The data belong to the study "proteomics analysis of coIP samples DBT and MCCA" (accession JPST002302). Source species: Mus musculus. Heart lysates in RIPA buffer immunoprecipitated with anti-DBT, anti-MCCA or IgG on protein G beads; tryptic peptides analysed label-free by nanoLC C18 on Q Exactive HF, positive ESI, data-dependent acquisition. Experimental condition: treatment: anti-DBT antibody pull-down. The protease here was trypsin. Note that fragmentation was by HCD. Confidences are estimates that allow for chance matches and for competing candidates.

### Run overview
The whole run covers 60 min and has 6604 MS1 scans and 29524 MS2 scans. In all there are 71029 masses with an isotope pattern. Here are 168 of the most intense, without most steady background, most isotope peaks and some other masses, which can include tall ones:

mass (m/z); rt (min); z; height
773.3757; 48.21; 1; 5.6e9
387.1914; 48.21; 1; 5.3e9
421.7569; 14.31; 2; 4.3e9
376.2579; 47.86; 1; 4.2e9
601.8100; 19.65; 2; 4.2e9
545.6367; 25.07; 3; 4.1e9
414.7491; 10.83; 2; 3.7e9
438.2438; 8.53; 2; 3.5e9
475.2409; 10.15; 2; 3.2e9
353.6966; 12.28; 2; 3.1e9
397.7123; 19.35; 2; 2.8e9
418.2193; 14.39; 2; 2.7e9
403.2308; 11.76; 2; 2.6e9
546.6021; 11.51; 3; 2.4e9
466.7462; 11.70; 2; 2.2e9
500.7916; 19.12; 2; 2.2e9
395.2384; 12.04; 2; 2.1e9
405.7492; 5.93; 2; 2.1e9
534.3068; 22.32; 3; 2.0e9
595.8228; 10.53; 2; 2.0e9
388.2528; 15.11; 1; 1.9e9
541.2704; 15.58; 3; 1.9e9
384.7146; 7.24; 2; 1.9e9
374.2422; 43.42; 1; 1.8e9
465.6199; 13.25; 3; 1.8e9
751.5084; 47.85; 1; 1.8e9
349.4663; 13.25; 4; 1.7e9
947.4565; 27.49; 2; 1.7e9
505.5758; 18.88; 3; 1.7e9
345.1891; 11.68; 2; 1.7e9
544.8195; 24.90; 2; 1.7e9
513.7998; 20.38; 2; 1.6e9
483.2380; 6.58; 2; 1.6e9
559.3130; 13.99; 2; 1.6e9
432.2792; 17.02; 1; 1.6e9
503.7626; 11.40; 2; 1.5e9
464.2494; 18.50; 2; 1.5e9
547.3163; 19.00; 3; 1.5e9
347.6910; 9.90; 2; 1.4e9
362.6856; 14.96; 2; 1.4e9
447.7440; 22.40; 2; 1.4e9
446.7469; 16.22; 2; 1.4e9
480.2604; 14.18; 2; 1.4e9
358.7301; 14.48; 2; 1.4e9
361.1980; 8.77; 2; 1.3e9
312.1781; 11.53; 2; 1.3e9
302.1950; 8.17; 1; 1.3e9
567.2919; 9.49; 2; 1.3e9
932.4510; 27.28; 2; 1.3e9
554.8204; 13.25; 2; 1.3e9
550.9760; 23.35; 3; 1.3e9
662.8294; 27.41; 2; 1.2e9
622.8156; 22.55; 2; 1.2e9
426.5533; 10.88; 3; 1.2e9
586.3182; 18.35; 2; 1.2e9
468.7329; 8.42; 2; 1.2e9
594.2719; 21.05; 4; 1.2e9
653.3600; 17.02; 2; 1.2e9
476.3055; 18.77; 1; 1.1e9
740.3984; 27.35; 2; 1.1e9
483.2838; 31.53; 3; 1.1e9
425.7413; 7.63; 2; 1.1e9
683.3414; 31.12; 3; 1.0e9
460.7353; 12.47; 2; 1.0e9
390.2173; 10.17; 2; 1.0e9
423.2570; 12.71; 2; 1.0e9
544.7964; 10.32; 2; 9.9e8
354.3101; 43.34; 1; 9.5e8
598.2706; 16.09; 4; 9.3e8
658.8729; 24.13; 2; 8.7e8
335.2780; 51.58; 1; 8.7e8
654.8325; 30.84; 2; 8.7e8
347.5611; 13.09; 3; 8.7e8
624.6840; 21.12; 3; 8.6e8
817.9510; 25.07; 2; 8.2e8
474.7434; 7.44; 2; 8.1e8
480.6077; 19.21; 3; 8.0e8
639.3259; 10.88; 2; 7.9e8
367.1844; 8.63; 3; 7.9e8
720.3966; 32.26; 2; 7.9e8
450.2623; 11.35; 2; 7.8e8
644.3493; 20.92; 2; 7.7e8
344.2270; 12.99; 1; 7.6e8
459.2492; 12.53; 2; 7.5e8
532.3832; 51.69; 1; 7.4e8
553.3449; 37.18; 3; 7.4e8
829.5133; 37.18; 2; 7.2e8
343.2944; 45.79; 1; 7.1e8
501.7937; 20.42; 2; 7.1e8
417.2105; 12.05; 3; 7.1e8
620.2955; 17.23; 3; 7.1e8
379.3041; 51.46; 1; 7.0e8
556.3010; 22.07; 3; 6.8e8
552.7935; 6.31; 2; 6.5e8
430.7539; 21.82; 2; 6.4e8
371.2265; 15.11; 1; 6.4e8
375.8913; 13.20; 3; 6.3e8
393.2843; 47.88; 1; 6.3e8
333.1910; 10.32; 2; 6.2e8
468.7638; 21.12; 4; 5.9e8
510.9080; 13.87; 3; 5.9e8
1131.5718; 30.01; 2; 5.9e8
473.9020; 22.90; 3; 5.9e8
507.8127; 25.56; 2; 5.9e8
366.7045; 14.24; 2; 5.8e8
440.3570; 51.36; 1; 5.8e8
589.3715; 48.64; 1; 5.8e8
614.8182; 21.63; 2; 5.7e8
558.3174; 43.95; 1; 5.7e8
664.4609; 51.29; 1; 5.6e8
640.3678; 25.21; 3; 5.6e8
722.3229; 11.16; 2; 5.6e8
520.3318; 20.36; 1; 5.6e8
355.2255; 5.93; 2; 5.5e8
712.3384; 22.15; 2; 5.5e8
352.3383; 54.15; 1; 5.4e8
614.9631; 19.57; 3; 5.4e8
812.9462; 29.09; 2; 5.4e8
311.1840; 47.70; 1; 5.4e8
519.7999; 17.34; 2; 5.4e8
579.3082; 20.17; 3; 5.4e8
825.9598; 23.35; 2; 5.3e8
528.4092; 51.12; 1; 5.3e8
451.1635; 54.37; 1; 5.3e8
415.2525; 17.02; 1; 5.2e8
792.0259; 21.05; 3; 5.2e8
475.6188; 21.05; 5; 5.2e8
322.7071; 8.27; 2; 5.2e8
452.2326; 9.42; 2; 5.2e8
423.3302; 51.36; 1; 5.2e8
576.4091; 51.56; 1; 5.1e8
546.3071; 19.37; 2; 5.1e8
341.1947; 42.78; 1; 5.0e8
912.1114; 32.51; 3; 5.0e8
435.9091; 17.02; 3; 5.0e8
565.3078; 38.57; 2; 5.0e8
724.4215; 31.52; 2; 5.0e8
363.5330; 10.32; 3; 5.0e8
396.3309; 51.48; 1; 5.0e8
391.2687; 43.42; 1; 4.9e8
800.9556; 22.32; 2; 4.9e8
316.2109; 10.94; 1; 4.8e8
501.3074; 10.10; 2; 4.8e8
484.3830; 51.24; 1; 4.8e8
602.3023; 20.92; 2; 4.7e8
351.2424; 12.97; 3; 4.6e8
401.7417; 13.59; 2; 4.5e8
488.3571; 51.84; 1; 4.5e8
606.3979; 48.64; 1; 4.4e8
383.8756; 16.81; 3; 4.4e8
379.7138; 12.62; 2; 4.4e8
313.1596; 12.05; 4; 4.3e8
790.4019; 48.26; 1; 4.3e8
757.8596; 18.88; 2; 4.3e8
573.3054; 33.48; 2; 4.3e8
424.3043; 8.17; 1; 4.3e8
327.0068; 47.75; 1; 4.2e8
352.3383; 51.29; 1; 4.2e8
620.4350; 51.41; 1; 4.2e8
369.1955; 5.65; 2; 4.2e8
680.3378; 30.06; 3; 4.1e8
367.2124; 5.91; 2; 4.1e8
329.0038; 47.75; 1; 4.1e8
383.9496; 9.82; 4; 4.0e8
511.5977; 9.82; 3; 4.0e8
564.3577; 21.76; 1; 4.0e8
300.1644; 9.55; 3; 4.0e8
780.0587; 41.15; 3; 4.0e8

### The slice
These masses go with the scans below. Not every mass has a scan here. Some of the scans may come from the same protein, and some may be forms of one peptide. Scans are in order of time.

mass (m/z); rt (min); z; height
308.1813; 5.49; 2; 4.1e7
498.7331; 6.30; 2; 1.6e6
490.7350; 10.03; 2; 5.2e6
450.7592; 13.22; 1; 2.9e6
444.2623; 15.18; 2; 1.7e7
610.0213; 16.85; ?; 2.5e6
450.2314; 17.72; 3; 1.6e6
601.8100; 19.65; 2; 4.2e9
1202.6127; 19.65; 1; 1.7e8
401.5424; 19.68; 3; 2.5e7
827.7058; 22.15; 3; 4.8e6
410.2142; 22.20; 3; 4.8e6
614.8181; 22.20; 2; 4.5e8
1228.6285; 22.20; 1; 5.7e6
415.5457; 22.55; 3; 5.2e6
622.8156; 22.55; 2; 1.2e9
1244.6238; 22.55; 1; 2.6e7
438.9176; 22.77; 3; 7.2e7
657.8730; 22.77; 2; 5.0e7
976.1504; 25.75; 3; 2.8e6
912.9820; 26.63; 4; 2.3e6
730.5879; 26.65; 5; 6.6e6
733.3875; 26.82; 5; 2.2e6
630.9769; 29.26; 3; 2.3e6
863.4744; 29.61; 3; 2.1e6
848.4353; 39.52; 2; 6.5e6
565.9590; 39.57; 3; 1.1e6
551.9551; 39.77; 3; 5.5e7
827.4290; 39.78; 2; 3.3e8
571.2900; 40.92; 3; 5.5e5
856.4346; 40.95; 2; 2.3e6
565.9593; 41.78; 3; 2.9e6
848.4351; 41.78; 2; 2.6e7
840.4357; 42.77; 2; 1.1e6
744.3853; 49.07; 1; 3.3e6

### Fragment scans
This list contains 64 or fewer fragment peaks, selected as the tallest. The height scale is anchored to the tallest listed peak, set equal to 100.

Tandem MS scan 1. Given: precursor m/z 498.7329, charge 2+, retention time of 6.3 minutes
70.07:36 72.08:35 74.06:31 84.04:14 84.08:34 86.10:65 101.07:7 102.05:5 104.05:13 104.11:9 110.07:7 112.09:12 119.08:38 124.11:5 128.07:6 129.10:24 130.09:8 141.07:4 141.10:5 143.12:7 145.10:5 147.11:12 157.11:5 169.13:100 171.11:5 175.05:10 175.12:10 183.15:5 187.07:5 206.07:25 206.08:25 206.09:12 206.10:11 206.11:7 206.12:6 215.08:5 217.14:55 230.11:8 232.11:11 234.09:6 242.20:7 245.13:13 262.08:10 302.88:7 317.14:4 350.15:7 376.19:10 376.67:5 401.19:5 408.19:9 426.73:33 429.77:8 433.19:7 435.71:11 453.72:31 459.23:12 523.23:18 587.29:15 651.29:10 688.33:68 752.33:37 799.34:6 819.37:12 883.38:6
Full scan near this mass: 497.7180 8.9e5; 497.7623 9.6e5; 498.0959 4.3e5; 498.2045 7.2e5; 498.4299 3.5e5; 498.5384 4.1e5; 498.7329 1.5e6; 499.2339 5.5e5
Ranking:
1. LMTQM[+15.9949]NSR: 0.99
Protein: Hydroxysteroid dehydrogenase-like protein 2 (Hsdl2, Q2TPA8)
Fragment annotation: imm(T) (74.06), imm(Q-NH3) (84.04), imm(L/I) (86.10), imm(Q) (101.07), imm(M) (104.05), imm(R-NH3) (112.09), y1-H2O (157.11), y1 (175.12), a2 (217.14), b2 (245.13), y5-H2O++ (317.14), y3 (376.19), y6++ (376.67), y7-H2O++ (433.19), y4-CH4SO (459.23), y4 (523.23), y5-CH4SO (587.29), y5 (651.29), y6-CH4SO (688.33), y6 (752.33), y7-CH4SO (819.37), y7 (883.38)

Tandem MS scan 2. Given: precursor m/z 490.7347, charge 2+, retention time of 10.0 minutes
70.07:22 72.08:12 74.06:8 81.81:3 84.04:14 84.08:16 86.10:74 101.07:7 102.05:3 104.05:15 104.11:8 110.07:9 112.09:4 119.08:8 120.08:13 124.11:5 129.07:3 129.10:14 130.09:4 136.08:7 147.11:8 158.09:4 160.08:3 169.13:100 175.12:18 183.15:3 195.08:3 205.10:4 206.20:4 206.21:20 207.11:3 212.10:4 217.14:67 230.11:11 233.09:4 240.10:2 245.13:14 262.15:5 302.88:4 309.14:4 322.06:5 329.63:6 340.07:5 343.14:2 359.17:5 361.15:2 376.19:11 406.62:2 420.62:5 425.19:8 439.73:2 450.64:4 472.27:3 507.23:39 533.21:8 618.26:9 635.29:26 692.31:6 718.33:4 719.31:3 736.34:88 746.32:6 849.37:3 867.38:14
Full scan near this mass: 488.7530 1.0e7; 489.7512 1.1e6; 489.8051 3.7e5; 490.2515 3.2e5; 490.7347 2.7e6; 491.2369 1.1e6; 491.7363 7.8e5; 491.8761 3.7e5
Against scan 1, the neutral mass is about 16.00 Da lighter. Shared peaks include that scan's b2, y1 and y3. Moved by the same mass: that scan's y4 to 507.23, y5 to 635.29, y6 to 736.34, y7 to 867.38.
Ranking:
1. LMTQMNSR: 0.99
Protein: Hydroxysteroid dehydrogenase-like protein 2 (Hsdl2, Q2TPA8)
Fragment annotation: imm(T) (74.06), imm(Q-NH3) (84.04), imm(L/I) (86.10), imm(Q) (101.07), imm(M) (104.05), imm(R-NH3) (112.09), y1-NH3 (158.09), y1 (175.12), MT-CO internal (205.10), TQ-H2O internal (212.10), a2 (217.14), TQ internal (230.11), MT internal (233.09), b2 (245.13), y2 (262.15), y5-H2O++ (309.14), MTQ-H2O internal (343.14), y3-NH3 (359.17), MTQ internal (361.15), y3 (376.19), y7-H2O++ (425.19), y4 (507.23), y5-NH3 (618.26), y5 (635.29), y6-H2O (718.33), b6 (719.31), y6 (736.34), y7-H2O (849.37), y7 (867.38)

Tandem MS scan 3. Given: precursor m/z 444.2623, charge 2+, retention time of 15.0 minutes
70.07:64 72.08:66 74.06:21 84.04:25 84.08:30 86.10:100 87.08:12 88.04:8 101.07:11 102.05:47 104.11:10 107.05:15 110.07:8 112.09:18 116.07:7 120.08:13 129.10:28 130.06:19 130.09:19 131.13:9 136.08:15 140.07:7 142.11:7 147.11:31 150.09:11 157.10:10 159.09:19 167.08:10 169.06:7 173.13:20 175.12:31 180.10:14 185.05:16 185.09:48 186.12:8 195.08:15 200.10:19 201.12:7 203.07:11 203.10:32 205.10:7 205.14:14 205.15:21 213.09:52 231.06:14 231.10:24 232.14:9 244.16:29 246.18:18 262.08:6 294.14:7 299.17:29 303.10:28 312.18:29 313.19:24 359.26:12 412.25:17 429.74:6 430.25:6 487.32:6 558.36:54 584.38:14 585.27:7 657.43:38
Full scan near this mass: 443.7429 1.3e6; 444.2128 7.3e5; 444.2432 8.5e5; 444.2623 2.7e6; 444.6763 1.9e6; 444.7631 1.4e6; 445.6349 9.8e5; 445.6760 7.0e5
Ranking:
1. [+26.0157]-TGKVTVEK: 0.30
2. anything else: 0.70
Protein: Plectin (Plec, Q9QXS1), if the peptide is right
Fragment annotation: imm(V) (72.08), imm(T) (74.06), imm(E-H2O) (84.04), imm(K-NH3) (84.08), imm(E) (102.05), y1-H2O (129.10), y1-NH3 (130.09), y1 (147.11), a2 (157.10), b2-H2O (167.08), b2 (185.09), b3 (313.19), b4 (412.25)

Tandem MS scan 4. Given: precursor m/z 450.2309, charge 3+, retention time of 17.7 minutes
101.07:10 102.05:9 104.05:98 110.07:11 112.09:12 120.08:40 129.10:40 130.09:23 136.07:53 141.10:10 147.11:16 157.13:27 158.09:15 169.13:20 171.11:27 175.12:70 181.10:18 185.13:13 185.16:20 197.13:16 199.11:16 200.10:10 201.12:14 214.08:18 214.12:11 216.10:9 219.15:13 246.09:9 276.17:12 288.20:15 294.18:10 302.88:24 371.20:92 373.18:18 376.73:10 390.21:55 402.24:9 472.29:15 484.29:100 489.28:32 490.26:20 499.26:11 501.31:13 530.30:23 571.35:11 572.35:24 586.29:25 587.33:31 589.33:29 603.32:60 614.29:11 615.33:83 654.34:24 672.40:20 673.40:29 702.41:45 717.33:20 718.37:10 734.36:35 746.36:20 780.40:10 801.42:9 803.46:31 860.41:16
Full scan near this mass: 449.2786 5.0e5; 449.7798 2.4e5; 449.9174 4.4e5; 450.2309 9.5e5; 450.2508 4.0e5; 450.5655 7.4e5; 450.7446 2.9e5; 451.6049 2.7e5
Ranking:
1. RVDLMMNVNTR: 0.99
Protein: Hydroxysteroid dehydrogenase-like protein 2 (Hsdl2, Q2TPA8)
Fragment annotation: imm(M) (104.05), imm(R-NH3) (112.09), b2-NH3++ (120.08), y1-NH3 (158.09), y1 (175.12), NV internal (214.12), NT internal (216.10), MN internal (246.09), y2 (276.17), b3 (371.20), y3-NH3 (373.18), y3 (390.21), b4 (484.29), y4 (489.28), y5-NH3 (586.29), a5 (587.33), y5 (603.32), b5 (615.33), y6-NH3 (717.33), a6 (718.37), y6 (734.36), b6 (746.36), b7 (860.41)

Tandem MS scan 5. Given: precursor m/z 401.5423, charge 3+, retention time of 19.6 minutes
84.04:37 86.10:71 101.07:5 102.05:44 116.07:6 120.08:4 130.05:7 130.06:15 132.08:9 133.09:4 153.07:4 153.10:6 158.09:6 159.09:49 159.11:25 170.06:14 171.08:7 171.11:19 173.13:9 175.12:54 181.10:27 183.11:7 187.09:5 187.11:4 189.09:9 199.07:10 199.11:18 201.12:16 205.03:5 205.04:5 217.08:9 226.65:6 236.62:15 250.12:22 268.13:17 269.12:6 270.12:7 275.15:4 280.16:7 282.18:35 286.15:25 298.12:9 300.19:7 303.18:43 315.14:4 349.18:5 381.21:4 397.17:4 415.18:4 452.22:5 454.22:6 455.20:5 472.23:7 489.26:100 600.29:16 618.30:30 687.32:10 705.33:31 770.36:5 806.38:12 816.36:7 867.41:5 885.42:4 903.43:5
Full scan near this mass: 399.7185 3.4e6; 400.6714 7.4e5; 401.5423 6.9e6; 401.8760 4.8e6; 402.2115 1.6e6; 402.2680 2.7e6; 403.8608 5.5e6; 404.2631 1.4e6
Ranking:
1. LSVPTSEWQR: 0.99
Fragment annotation: imm(E-H2O) (84.04), imm(L/I) (86.10), imm(Q) (101.07), imm(E) (102.05), y1-NH3 (158.09), imm(W) (159.09), SV-CO internal (159.11), TS-H2O internal (171.08), PT-CO internal (171.11), a2 (173.13), y1 (175.12), PT-H2O internal (181.10), b2-H2O (183.11), SV internal (187.11), TS internal (189.09), SE-H2O internal (199.07), PT internal (199.11), b2 (201.12), SE internal (217.08), y3-NH3++ (236.62), b3-H2O (282.18), y2-NH3 (286.15), b3 (300.19), y2 (303.18), WQ internal (315.14), PTSE internal (415.18), y7++ (452.22), y3-NH3 (472.23), y3 (489.26), y4-H2O (600.29), y4 (618.30), y5-H2O (687.32), y5 (705.33), y6 (806.38), y7-H2O (885.42), y7 (903.43)

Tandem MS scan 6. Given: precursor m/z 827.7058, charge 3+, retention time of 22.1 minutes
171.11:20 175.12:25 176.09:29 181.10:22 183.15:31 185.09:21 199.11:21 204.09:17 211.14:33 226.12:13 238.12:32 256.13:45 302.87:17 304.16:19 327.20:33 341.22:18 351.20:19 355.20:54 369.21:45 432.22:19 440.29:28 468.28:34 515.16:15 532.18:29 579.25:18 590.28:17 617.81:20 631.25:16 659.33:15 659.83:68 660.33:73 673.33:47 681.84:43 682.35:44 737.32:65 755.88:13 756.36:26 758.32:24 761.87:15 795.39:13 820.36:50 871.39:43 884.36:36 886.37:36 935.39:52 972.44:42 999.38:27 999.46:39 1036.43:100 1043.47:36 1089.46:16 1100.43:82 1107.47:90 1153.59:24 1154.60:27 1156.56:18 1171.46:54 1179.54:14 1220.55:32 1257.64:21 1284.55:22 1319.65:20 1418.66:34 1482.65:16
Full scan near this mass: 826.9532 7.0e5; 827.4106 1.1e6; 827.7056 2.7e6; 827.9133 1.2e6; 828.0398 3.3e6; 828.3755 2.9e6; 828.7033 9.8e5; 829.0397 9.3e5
Ranking: none found

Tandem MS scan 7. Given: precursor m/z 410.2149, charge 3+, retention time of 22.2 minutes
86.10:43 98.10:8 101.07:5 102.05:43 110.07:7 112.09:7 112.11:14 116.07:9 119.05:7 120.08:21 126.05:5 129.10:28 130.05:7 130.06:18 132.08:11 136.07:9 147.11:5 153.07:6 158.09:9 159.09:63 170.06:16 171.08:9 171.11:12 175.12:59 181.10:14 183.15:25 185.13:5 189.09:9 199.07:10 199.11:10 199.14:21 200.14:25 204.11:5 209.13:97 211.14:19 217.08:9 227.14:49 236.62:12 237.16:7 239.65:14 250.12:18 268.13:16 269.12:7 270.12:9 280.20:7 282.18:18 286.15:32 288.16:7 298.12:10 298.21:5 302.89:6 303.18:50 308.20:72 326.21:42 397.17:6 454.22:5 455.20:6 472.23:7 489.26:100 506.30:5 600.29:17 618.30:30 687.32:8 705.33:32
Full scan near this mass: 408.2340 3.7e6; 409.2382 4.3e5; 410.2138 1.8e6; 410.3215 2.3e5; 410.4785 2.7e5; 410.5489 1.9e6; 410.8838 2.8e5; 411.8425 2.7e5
Against scan 5, this peptide measures about 26.02 Da heavier. Recurring here: scan 5's y1, y2, y3, y4 and y5. Shifted by that mass: that scan's b2 to 227.14, b3 to 326.21.
Ranking:
1. [+26.0157]-LSVPTSEWQR: 0.90
Fragment annotation: imm(L/I) (86.10), imm(Q) (101.07), imm(E) (102.05), imm(R-NH3) (112.09), a1 (112.11), y1-NH3 (158.09), imm(W) (159.09), TS-H2O internal (171.08), PT-CO internal (171.11), y1 (175.12), PT-H2O internal (181.10), TS internal (189.09), SE-H2O internal (199.07), PT internal (199.11), a2 (199.14), b2-H2O (209.13), SE internal (217.08), b2 (227.14), y3-NH3++ (236.62), y2-NH3 (286.15), a3 (298.21), y2 (303.18), b3-H2O (308.20), b3 (326.21), y3-NH3 (472.23), y3 (489.26), b5-H2O (506.30), y4-H2O (600.29), y4 (618.30), y5-H2O (687.32), y5 (705.33)

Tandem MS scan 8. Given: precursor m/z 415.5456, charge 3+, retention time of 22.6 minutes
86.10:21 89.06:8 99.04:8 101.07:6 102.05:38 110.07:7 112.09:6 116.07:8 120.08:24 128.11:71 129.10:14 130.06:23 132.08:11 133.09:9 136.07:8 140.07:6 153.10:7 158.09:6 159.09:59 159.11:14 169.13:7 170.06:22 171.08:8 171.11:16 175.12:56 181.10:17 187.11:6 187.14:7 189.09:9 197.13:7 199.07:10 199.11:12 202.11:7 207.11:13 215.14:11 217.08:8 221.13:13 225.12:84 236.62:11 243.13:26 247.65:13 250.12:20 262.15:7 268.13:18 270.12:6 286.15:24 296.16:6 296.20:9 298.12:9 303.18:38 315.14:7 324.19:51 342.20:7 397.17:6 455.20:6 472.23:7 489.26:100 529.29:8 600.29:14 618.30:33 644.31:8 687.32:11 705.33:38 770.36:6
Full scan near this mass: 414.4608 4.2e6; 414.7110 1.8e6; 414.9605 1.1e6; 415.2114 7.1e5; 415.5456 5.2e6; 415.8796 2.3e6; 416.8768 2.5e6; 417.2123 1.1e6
Against scan 5, this peptide measures about 42.01 Da heavier. Shared peaks include scan 5's y1, y2, y3, y4 and y5. Shifted by that mass: scan 5's b2 to 243.13, b3 to 342.20.
Ranking:
1. [+42.0106]-LSVPTSEWQR: 0.90
Fragment annotation: imm(L/I) (86.10), imm(Q) (101.07), imm(E) (102.05), imm(R-NH3) (112.09), a1 (128.11), y1-NH3 (158.09), imm(W) (159.09), SV-CO internal (159.11), VP-CO internal (169.13), TS-H2O internal (171.08), PT-CO internal (171.11), y1 (175.12), PT-H2O internal (181.10), SV internal (187.11), TS internal (189.09), VP internal (197.13), SE-H2O internal (199.07), PT internal (199.11), a2 (215.14), SE internal (217.08), b2-H2O (225.12), y3-NH3++ (236.62), b2 (243.13), y2-NH3 (286.15), y2 (303.18), WQ internal (315.14), b3-H2O (324.19), b3 (342.20), y3-NH3 (472.23), y3 (489.26), y4-H2O (600.29), y4 (618.30), y5-H2O (687.32), y5 (705.33)

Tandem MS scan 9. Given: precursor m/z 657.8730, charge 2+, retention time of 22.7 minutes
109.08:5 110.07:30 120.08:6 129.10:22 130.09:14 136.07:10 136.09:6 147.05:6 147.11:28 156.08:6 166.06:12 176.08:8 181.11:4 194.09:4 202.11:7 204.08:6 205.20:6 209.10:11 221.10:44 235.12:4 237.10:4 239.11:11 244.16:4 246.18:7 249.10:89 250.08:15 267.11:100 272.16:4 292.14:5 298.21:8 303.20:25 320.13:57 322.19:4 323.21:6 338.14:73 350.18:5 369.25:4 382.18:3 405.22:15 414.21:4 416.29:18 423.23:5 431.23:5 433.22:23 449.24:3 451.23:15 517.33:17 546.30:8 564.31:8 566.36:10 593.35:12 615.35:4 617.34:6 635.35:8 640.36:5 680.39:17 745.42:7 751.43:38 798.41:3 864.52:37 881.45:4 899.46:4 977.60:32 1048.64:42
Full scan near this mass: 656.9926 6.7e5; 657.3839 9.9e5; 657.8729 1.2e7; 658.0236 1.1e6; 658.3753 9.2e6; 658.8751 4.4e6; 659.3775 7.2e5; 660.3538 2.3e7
Ranking:
1. EHALLAYTLGVK: 0.99
Protein: Elongation factor 1-alpha 2 (Eef1a2, P62631) (or a close relative)
Fragment annotation: imm(H) (110.07), y1-H2O (129.10), y1-NH3 (130.09), imm(Y) (136.07), y1 (147.11), HA-CO internal (181.11), HA internal (209.10), a2 (239.11), y2 (246.18), b2-H2O (249.10), b2 (267.11), TLG internal (272.16), ALL internal (298.21), y3 (303.20), b3-H2O (320.13), HAL internal (322.19), b3 (338.14), ALLA internal (369.25), y4 (416.29), a4 (423.23), b4-H2O (433.22), LAYT internal (449.24), b4 (451.23), y5 (517.33), b5-H2O (546.30), b5 (564.31), y11++ (593.35), b6-H2O (617.34), b6 (635.35), y6 (680.39), y7 (751.43), b7 (798.41), y8 (864.52), b8-H2O (881.45), b8 (899.46), y9 (977.60), y10 (1048.64)

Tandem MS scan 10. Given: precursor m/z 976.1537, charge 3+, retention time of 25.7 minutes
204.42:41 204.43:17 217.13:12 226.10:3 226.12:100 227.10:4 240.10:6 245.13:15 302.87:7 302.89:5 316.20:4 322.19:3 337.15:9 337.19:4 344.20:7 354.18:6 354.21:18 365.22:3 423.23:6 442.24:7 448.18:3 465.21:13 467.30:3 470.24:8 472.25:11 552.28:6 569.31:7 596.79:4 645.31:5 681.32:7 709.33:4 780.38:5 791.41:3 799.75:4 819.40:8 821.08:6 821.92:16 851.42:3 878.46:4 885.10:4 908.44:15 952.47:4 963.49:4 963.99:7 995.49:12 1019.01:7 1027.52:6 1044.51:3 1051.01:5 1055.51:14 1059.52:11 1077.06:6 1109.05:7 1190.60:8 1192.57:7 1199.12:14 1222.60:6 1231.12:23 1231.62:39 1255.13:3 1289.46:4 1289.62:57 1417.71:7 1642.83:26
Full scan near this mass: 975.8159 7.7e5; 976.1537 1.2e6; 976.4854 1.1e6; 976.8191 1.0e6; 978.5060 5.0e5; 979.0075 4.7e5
Ranking:
1. QQPQPFVQSMLPQKPHFGAVEETFR: 0.99
Protein: Hydroxysteroid dehydrogenase-like protein 2 (Hsdl2, Q2TPA8)
Fragment annotation: b2-NH3 (240.10), y2 (322.19), b3-NH3 (337.15), PFV internal (344.20), b3 (354.18), PQK internal (354.21), y3 (423.23), b4-NH3 (465.21), LPQK internal (467.30), PQPF internal (470.24), QPFV internal (472.25), y4 (552.28), PQPFV internal (569.31), y10++ (596.79), y11++ (645.31), y5 (681.32), b6-NH3 (709.33), y6 (780.38), y14++ (821.92), y7 (851.42), y15++ (878.46), y8 (908.44), y9 (1055.51), y10 (1192.57), y11 (1289.62), y12 (1417.71), y14 (1642.83)

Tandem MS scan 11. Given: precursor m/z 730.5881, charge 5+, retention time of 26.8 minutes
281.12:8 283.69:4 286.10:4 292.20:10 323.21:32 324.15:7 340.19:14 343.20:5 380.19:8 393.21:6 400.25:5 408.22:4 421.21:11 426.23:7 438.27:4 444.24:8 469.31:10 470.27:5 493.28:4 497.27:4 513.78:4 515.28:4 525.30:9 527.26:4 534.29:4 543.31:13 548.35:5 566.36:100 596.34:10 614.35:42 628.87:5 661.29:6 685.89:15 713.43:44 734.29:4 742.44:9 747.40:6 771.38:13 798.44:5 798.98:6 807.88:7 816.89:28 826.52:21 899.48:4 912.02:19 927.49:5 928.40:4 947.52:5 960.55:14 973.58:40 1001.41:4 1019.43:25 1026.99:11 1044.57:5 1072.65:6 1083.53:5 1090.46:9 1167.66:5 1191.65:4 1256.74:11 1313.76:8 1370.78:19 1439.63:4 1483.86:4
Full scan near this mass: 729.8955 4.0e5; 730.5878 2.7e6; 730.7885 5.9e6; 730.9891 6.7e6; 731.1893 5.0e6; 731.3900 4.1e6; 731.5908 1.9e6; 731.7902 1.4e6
Ranking:
1. VDKTVAPSTC[+57.0215]SKPTC[+57.0215]PPPELLGGPSVFIFPPKPK: 0.99
Fragment annotation: y5++ (283.69), PPK internal (323.21), PPE internal (324.15), PEL internal (340.19), b3 (343.20), KTVA internal (400.25), PPPE internal (421.21), b4-H2O (426.23), b4 (444.24), y4 (469.31), FPPK internal (470.27), b5-H2O (525.30), PPPEL internal (534.29), b5 (543.31), y5 (566.36), b6-H2O (596.34), b6 (614.35), y11++ (628.87), PSTC[+57.0215]SK internal (661.29), y13++ (685.89), y6 (713.43), y14++ (742.44), b8 (798.44), y15++ (798.98), b15-H2O++ (807.88), b15++ (816.89), y7 (826.52), b9 (899.48), y17++ (912.02), y18++ (960.55), y8 (973.58), b19++ (1026.99), y9 (1072.65), b20++ (1083.53), y11 (1256.74), y12 (1313.76), y13 (1370.78), y14 (1483.86)

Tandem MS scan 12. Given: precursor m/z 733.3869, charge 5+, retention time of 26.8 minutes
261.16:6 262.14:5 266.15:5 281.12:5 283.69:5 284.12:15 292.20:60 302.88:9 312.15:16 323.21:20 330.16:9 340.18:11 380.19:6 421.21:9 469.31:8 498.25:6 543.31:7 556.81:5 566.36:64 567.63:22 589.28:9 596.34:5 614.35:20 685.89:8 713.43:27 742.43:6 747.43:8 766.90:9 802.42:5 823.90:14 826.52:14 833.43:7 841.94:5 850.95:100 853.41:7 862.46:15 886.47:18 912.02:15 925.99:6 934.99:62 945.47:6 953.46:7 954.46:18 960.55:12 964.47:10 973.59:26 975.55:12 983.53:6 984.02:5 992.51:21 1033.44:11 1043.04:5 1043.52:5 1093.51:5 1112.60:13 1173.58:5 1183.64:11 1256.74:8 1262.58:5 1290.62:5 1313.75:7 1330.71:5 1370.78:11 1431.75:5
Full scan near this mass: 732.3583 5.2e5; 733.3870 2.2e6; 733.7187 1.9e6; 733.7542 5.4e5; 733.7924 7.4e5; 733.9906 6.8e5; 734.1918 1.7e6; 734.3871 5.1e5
Ranking:
1. VDKTVAPSTC[+57.0215]SK[+14.0157]PTC[+57.0215]PPPELLGGPSVFIFPPKPK: 0.35
2. anything else: 0.65
Fragment annotation: y5++ (283.69), PPK internal (323.21), PEL internal (340.18), PPPE internal (421.21), y4 (469.31), b5 (543.31), y5 (566.36), b6-H2O (596.34), b6 (614.35), y13++ (685.89), y6 (713.43), y14++ (742.43), b15++ (823.90), y7 (826.52), y17++ (912.02), y18++ (960.55), y8 (973.59), y11 (1256.74), y12 (1313.75), y13 (1370.78)

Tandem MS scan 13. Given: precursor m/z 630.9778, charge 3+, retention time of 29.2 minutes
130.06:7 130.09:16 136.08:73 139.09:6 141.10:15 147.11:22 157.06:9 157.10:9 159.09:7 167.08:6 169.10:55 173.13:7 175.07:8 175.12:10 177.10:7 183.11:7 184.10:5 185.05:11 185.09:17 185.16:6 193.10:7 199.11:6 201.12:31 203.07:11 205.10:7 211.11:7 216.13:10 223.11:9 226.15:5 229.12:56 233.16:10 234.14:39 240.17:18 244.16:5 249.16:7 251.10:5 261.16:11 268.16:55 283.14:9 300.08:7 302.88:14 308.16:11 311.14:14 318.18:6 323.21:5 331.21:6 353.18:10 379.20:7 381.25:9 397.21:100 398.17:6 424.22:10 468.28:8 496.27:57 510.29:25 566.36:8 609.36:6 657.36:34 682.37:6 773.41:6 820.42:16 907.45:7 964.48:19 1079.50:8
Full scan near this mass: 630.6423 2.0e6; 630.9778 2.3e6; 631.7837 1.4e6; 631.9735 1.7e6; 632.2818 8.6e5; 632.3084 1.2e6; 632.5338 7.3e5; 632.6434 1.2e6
Ranking: no peptide assigned

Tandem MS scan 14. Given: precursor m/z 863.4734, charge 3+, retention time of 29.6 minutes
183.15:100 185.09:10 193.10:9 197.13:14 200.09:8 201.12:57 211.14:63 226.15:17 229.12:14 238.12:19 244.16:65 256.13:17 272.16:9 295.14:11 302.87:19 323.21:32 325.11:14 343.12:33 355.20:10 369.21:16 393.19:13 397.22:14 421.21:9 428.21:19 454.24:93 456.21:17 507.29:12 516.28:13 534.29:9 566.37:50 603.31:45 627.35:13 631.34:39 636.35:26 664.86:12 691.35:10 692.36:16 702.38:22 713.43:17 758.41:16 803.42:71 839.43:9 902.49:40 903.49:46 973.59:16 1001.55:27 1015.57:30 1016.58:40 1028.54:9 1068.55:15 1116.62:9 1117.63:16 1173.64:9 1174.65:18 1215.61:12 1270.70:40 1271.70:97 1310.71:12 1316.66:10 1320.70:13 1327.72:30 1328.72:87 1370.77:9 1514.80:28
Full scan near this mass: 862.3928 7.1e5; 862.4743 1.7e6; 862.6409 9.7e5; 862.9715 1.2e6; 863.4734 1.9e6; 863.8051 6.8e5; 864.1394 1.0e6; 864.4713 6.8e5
Ranking: unknown

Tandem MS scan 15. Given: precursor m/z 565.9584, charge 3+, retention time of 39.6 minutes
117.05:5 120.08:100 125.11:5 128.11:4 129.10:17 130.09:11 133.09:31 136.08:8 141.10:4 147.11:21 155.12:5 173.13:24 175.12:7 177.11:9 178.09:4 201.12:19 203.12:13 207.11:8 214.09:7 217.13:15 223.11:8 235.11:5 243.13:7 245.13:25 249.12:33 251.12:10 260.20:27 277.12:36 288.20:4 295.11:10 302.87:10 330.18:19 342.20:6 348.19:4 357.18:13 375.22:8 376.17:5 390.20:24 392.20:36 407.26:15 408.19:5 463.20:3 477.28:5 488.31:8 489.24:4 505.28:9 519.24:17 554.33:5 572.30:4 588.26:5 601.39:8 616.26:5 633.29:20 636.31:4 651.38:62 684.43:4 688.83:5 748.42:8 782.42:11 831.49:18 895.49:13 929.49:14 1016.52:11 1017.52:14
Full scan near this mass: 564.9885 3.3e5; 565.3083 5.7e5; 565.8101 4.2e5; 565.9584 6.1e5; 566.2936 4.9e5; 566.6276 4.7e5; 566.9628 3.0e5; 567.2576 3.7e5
Ranking:
1. [+26.0157]-SYLENPAFM[+15.9949]LLDLK: 0.85
2. anything else: 0.15
Protein: Lipoamide acyltransferase component of branched-chain alpha-keto acid dehydrogenase complex, mitochondrial (Dbt, P53395)
Fragment annotation: imm(F) (120.08), y1-H2O (129.10), y1-NH3 (130.09), imm(Y) (136.08), y1 (147.11), a2 (249.12), y2 (260.20), b2 (277.12), LLD internal (342.20), LEN internal (357.18), y3 (375.22), b3 (390.20), FM[+15.9949]L internal (408.19), PAFM[+15.9949] internal (463.20), y4 (488.31), M[+15.9949]LLD internal (489.24), b4 (519.24), y5 (601.39), b5-NH3 (616.26), b5 (633.29), y6-CH4SO (684.43), y6 (748.42), y7-CH4SO (831.49), y7 (895.49)

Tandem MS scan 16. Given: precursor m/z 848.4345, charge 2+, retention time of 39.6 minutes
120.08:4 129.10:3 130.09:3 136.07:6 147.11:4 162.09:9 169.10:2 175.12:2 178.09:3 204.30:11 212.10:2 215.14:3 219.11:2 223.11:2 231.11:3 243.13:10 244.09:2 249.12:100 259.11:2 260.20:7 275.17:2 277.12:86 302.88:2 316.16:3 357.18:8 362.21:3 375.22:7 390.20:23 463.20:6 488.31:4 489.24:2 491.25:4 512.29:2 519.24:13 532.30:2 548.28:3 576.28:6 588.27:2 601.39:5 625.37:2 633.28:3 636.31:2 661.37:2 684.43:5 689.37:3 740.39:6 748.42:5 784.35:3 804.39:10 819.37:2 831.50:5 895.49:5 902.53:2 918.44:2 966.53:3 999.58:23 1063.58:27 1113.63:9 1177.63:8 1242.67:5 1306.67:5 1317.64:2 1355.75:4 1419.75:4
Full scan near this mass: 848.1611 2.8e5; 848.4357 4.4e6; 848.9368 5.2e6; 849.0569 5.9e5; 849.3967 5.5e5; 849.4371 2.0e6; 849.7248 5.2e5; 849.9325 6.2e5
The same neutral mass as scan 15, in a different charge state and at about the same time. The peaks in common include scan 15's b5, y1, y2, y3, y4, y5, y6 and y7.
Ranking:
1. [+26.0157]-SYLENPAFM[+15.9949]LLDLK: 0.85
2. anything else: 0.15
Protein: Lipoamide acyltransferase component of branched-chain alpha-keto acid dehydrogenase complex, mitochondrial (Dbt, P53395)
Fragment annotation: imm(F) (120.08), y1-H2O (129.10), y1-NH3 (130.09), imm(Y) (136.07), y1 (147.11), PA internal (169.10), NP internal (212.10), LE-CO internal (215.14), AF internal (219.11), LE internal (243.13), EN internal (244.09), a2 (249.12), b2-H2O (259.11), y2 (260.20), b2 (277.12), PAF internal (316.16), LEN internal (357.18), a3 (362.21), y3 (375.22), b3 (390.20), PAFM[+15.9949] internal (463.20), y4 (488.31), M[+15.9949]LLD internal (489.24), a4 (491.25), b4 (519.24), y9++ (532.30), PAFM[+15.9949]L internal (576.28), y5 (601.39), b5 (633.28), y6-CH4SO (684.43), PAFM[+15.9949]LL internal (689.37), y6 (748.42), b7-NH3 (784.35), y7-CH4SO (831.50), y7 (895.49), y8-CH4SO (902.53), y8 (966.53), y9-CH4SO (999.58), y9 (1063.58), y10-CH4SO (1113.63), y10 (1177.63), y11-CH4SO (1242.67), y11 (1306.67), y12-CH4SO (1355.75), y12 (1419.75)

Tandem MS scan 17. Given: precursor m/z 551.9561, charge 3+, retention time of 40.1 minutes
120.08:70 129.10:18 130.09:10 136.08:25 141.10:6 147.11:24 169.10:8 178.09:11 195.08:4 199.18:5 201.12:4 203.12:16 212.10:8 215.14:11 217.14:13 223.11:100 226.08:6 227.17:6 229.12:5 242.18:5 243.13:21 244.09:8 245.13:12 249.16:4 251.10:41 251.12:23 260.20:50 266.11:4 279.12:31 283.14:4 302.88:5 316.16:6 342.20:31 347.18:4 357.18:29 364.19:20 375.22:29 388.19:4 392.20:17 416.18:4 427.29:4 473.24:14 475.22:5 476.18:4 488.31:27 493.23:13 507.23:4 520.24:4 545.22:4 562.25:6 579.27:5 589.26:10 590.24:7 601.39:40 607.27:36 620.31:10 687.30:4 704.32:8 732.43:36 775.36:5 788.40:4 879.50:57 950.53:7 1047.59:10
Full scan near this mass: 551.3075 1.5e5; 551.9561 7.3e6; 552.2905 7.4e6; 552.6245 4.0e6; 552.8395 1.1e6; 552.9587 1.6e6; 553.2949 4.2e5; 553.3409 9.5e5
Against scan 15, the neutral mass is about 42.01 Da lighter. Recurring here: scan 15's y1, y2, y3, y4 and y5.
Ranking:
1. SYLENPAFMLLDLK: 0.99
Protein: Lipoamide acyltransferase component of branched-chain alpha-keto acid dehydrogenase complex, mitochondrial (Dbt, P53395)
Fragment annotation: imm(F) (120.08), y1-H2O (129.10), y1-NH3 (130.09), imm(Y) (136.08), PA-CO internal (141.10), y1 (147.11), PA internal (169.10), LL-CO internal (199.18), LD-CO internal (201.12), NP internal (212.10), LE-CO internal (215.14), ML-CO internal (217.14), a2 (223.11), EN-H2O internal (226.08), LL internal (227.17), LD internal (229.12), y2-H2O (242.18), LE internal (243.13), EN internal (244.09), ML internal (245.13), b2 (251.10), FM-CO internal (251.12), y2 (260.20), FM internal (279.12), NPA internal (283.14), PAF internal (316.16), LLD internal (342.20), LEN internal (357.18), b3 (364.19), y3 (375.22), FML internal (392.20), MLLD internal (473.24), b4-H2O (475.22), y4 (488.31), b4 (493.23), YLEN internal (520.24), a5 (579.27), b5-H2O (589.26), b5-NH3 (590.24), y5 (601.39), b5 (607.27), b6-NH3 (687.30), b6 (704.32), y6 (732.43), b7 (775.36), y7 (879.50), y8 (950.53), y9 (1047.59)

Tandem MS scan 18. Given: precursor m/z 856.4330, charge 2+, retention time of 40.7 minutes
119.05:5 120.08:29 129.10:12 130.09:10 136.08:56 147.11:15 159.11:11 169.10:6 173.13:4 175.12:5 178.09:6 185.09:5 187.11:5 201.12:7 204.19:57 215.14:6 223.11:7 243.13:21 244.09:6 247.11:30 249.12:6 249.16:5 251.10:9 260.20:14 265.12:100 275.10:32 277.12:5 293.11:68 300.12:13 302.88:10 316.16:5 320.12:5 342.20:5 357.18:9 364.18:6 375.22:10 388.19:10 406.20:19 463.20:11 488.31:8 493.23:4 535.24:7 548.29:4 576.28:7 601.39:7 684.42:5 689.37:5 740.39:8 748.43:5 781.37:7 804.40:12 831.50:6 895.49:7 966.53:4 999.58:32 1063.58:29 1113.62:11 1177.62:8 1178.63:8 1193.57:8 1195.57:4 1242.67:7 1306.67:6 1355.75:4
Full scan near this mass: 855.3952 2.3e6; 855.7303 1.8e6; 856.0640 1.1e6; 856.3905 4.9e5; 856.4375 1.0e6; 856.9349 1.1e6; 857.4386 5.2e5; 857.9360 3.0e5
Compared with scan 16, this peptide measures about 16.00 Da heavier. Recurring here: scan 16's y4, y5, y6, y7, y8, y9, y10 and y11. Moved by the same mass: that scan's b2 to 293.11, b3 to 406.20, b4 to 535.24.
Ranking:
1. [+42.0106]-SYLENPAFM[+15.9949]LLDLK: 0.85
2. anything else: 0.15
Protein: Lipoamide acyltransferase component of branched-chain alpha-keto acid dehydrogenase complex, mitochondrial (Dbt, P53395)
Fragment annotation: imm(F) (120.08), y1-H2O (129.10), y1-NH3 (130.09), imm(Y) (136.08), y1 (147.11), PA internal (169.10), LE-CO internal (215.14), LE internal (243.13), EN internal (244.09), y2 (260.20), a2 (265.12), b2-H2O (275.10), b2 (293.11), PAF internal (316.16), LLD internal (342.20), LEN internal (357.18), y3 (375.22), b3-H2O (388.19), b3 (406.20), PAFM[+15.9949] internal (463.20), y4 (488.31), b4 (535.24), PAFM[+15.9949]L internal (576.28), y5 (601.39), y6-CH4SO (684.42), PAFM[+15.9949]LL internal (689.37), y6 (748.43), y7-CH4SO (831.50), y7 (895.49), y8 (966.53), y9-CH4SO (999.58), y9 (1063.58), y10-CH4SO (1113.62), y10 (1177.62), y10 iso1 (1178.63), y11-CH4SO (1242.67), y11 (1306.67), y12-CH4SO (1355.75)

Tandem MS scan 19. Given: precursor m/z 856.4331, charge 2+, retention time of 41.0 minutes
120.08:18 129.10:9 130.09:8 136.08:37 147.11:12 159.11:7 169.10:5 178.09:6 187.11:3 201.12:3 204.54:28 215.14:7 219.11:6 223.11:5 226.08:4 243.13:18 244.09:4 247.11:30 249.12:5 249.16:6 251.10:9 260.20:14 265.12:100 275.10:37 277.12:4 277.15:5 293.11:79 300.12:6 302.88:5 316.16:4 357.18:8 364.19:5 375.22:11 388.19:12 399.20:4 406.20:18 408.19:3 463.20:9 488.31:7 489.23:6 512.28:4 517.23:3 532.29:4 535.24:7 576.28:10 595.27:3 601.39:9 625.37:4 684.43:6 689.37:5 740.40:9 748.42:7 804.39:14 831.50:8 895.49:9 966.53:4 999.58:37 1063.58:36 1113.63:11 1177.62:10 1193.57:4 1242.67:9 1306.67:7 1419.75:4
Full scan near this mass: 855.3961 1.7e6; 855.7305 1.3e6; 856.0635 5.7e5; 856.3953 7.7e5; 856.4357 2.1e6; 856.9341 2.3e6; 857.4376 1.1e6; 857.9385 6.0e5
The same precursor as scan 18 and at about the same time. The peaks in common include that scan's y4, y5, y6, y7, y8, y9, y10 and y11.
Ranking:
1. [+42.0106]-SYLENPAFM[+15.9949]LLDLK: 0.85
2. anything else: 0.15
Protein: Lipoamide acyltransferase component of branched-chain alpha-keto acid dehydrogenase complex, mitochondrial (Dbt, P53395)
Fragment annotation: imm(F) (120.08), y1-H2O (129.10), y1-NH3 (130.09), imm(Y) (136.08), y1 (147.11), PA internal (169.10), LE-CO internal (215.14), AF internal (219.11), EN-H2O internal (226.08), LE internal (243.13), EN internal (244.09), YL-CO internal (249.16), y2 (260.20), a2 (265.12), b2-H2O (275.10), YL internal (277.15), b2 (293.11), PAF internal (316.16), LEN internal (357.18), y3 (375.22), b3-H2O (388.19), b3 (406.20), FM[+15.9949]L internal (408.19), PAFM[+15.9949] internal (463.20), y4 (488.31), M[+15.9949]LLD internal (489.23), b4-H2O (517.23), y9++ (532.29), b4 (535.24), PAFM[+15.9949]L internal (576.28), y5 (601.39), y6-CH4SO (684.43), PAFM[+15.9949]LL internal (689.37), y6 (748.42), y7-CH4SO (831.50), y7 (895.49), y8 (966.53), y9-CH4SO (999.58), y9 (1063.58), y10-CH4SO (1113.63), y10 (1177.62), y11-CH4SO (1242.67), y11 (1306.67), y12 (1419.75)

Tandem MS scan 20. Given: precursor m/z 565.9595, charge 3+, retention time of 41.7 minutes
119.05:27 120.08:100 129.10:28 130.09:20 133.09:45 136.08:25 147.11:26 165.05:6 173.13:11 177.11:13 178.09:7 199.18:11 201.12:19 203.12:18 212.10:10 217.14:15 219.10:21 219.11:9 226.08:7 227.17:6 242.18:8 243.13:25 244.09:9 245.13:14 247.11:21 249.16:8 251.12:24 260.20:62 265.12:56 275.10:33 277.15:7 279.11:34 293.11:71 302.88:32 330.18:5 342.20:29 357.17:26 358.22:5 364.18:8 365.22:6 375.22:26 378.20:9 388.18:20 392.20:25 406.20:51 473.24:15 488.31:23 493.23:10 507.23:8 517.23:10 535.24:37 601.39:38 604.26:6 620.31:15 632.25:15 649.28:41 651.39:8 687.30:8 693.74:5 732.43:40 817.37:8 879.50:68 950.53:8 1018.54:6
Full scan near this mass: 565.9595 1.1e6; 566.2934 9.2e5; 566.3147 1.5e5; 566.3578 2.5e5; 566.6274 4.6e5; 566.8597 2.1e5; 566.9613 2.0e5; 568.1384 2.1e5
Relative to scan 18, the neutral mass is about 15.99 Da lighter. The peaks in common include scan 18's b2, b3, b4, y1, y2, y3, y4 and y5. Shifted by that mass: that scan's y6 to 732.43, y7 to 879.50, y8 to 950.53.
Ranking:
1. [+42.0106]-SYLENPAFMLLDLK: 0.85
2. anything else: 0.15
Protein: Lipoamide acyltransferase component of branched-chain alpha-keto acid dehydrogenase complex, mitochondrial (Dbt, P53395)
Fragment annotation: imm(F) (120.08), y1-H2O (129.10), y1-NH3 (130.09), imm(Y) (136.08), y1 (147.11), LL-CO internal (199.18), NP internal (212.10), ML-CO internal (217.14), AF internal (219.11), EN-H2O internal (226.08), LL internal (227.17), y2-H2O (242.18), LE internal (243.13), EN internal (244.09), ML internal (245.13), YL-CO internal (249.16), FM-CO internal (251.12), y2 (260.20), a2 (265.12), b2-H2O (275.10), YL internal (277.15), FM internal (279.11), b2 (293.11), LLD internal (342.20), LEN internal (357.17), MLL internal (358.22), y3 (375.22), a3 (378.20), b3-H2O (388.18), FML internal (392.20), b3 (406.20), MLLD internal (473.24), y4 (488.31), b4-H2O (517.23), b4 (535.24), y5 (601.39), b5-NH3 (632.25), b5 (649.28), y6 (732.43), b7 (817.37), y7 (879.50), y8 (950.53)

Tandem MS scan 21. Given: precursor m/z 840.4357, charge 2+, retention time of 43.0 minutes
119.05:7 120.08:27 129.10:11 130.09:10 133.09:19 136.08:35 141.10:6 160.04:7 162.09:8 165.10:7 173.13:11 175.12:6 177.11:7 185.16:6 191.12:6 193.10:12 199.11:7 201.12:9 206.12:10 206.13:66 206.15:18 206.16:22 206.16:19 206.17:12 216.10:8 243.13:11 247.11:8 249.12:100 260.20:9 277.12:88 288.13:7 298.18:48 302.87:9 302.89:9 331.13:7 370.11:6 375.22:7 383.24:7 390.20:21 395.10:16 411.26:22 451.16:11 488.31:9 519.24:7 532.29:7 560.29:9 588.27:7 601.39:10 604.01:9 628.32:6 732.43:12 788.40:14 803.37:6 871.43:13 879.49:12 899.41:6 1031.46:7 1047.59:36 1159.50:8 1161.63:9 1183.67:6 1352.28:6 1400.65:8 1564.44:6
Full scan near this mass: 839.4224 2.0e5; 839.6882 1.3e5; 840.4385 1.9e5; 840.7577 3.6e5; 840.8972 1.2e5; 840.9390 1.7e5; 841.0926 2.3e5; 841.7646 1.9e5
Compared with scan 15, the neutral mass is about 16.00 Da lighter. The peaks in common include scan 15's b2, b3, b4, y2, y3, y4 and y5. Moved by the same mass: scan 15's y6 to 732.43, y7 to 879.49.
Ranking:
1. [+26.0157]-SYLENPAFMLLDLK: 0.85
2. anything else: 0.15
Protein: Lipoamide acyltransferase component of branched-chain alpha-keto acid dehydrogenase complex, mitochondrial (Dbt, P53395)
Fragment annotation: imm(F) (120.08), y1-H2O (129.10), y1-NH3 (130.09), imm(Y) (136.08), LE internal (243.13), a2 (249.12), y2 (260.20), b2 (277.12), y3 (375.22), b3 (390.20), y4 (488.31), b4 (519.24), PAFML internal (560.29), y5 (601.39), y6 (732.43), y7 (879.49), y9 (1047.59), y10 (1161.63)

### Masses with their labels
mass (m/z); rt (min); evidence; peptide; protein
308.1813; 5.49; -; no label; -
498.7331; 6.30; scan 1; LMTQM[+15.9949]NSR; Hsdl2
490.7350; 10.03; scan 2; LMTQMNSR; Hsdl2
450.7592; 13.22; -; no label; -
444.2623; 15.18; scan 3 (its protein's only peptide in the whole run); [+26.0157]-TGKVTVEK (only a guess); Plec, if the peptide is right (rests on one peptide)
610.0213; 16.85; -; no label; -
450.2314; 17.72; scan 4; RVDLMMNVNTR; Hsdl2
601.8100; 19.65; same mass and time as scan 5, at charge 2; LSVPTSEWQR; -
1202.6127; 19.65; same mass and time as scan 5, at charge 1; LSVPTSEWQR; -
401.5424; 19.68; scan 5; LSVPTSEWQR; -
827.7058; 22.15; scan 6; no label; -
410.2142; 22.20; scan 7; [+26.0157]-LSVPTSEWQR; -
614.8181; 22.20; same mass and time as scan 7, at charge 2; [+26.0157]-LSVPTSEWQR; -
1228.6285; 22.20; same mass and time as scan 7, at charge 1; [+26.0157]-LSVPTSEWQR; -
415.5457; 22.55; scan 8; [+42.0106]-LSVPTSEWQR; -
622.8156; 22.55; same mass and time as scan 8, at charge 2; [+42.0106]-LSVPTSEWQR; -
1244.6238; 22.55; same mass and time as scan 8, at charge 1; [+42.0106]-LSVPTSEWQR; -
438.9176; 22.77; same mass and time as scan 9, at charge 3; EHALLAYTLGVK; Eef1a2 (or a close relative)
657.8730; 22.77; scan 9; EHALLAYTLGVK; Eef1a2 (or a close relative)
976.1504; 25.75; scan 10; QQPQPFVQSMLPQKPHFGAVEETFR; Hsdl2
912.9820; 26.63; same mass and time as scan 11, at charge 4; VDKTVAPSTC[+57.0215]SKPTC[+57.0215]PPPELLGGPSVFIFPPKPK; -
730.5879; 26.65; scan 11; VDKTVAPSTC[+57.0215]SKPTC[+57.0215]PPPELLGGPSVFIFPPKPK; -
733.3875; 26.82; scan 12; VDKTVAPSTC[+57.0215]SK[+14.0157]PTC[+57.0215]PPPELLGGPSVFIFPPKPK (only a guess); -
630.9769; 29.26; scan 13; no label; -
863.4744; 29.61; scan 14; no label; -
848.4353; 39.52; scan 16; [+26.0157]-SYLENPAFM[+15.9949]LLDLK; Dbt
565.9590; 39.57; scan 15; [+26.0157]-SYLENPAFM[+15.9949]LLDLK; Dbt
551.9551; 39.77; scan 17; SYLENPAFMLLDLK; Dbt
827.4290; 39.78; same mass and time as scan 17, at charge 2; SYLENPAFMLLDLK; Dbt
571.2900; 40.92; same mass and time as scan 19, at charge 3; [+42.0106]-SYLENPAFM[+15.9949]LLDLK; Dbt
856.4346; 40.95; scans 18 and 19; [+42.0106]-SYLENPAFM[+15.9949]LLDLK; Dbt
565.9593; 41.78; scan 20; [+42.0106]-SYLENPAFMLLDLK; Dbt
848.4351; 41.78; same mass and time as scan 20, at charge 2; [+42.0106]-SYLENPAFMLLDLK; Dbt
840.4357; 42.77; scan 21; [+26.0157]-SYLENPAFMLLDLK; Dbt
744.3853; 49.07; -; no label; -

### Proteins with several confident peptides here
- Scans 1, 2, 4 and 10: 3 peptides of Hydroxysteroid dehydrogenase-like protein 2 (Hsdl2, Q2TPA8). These scans cover residues 117-127, 363-387 and 482-489 of its 490 residues.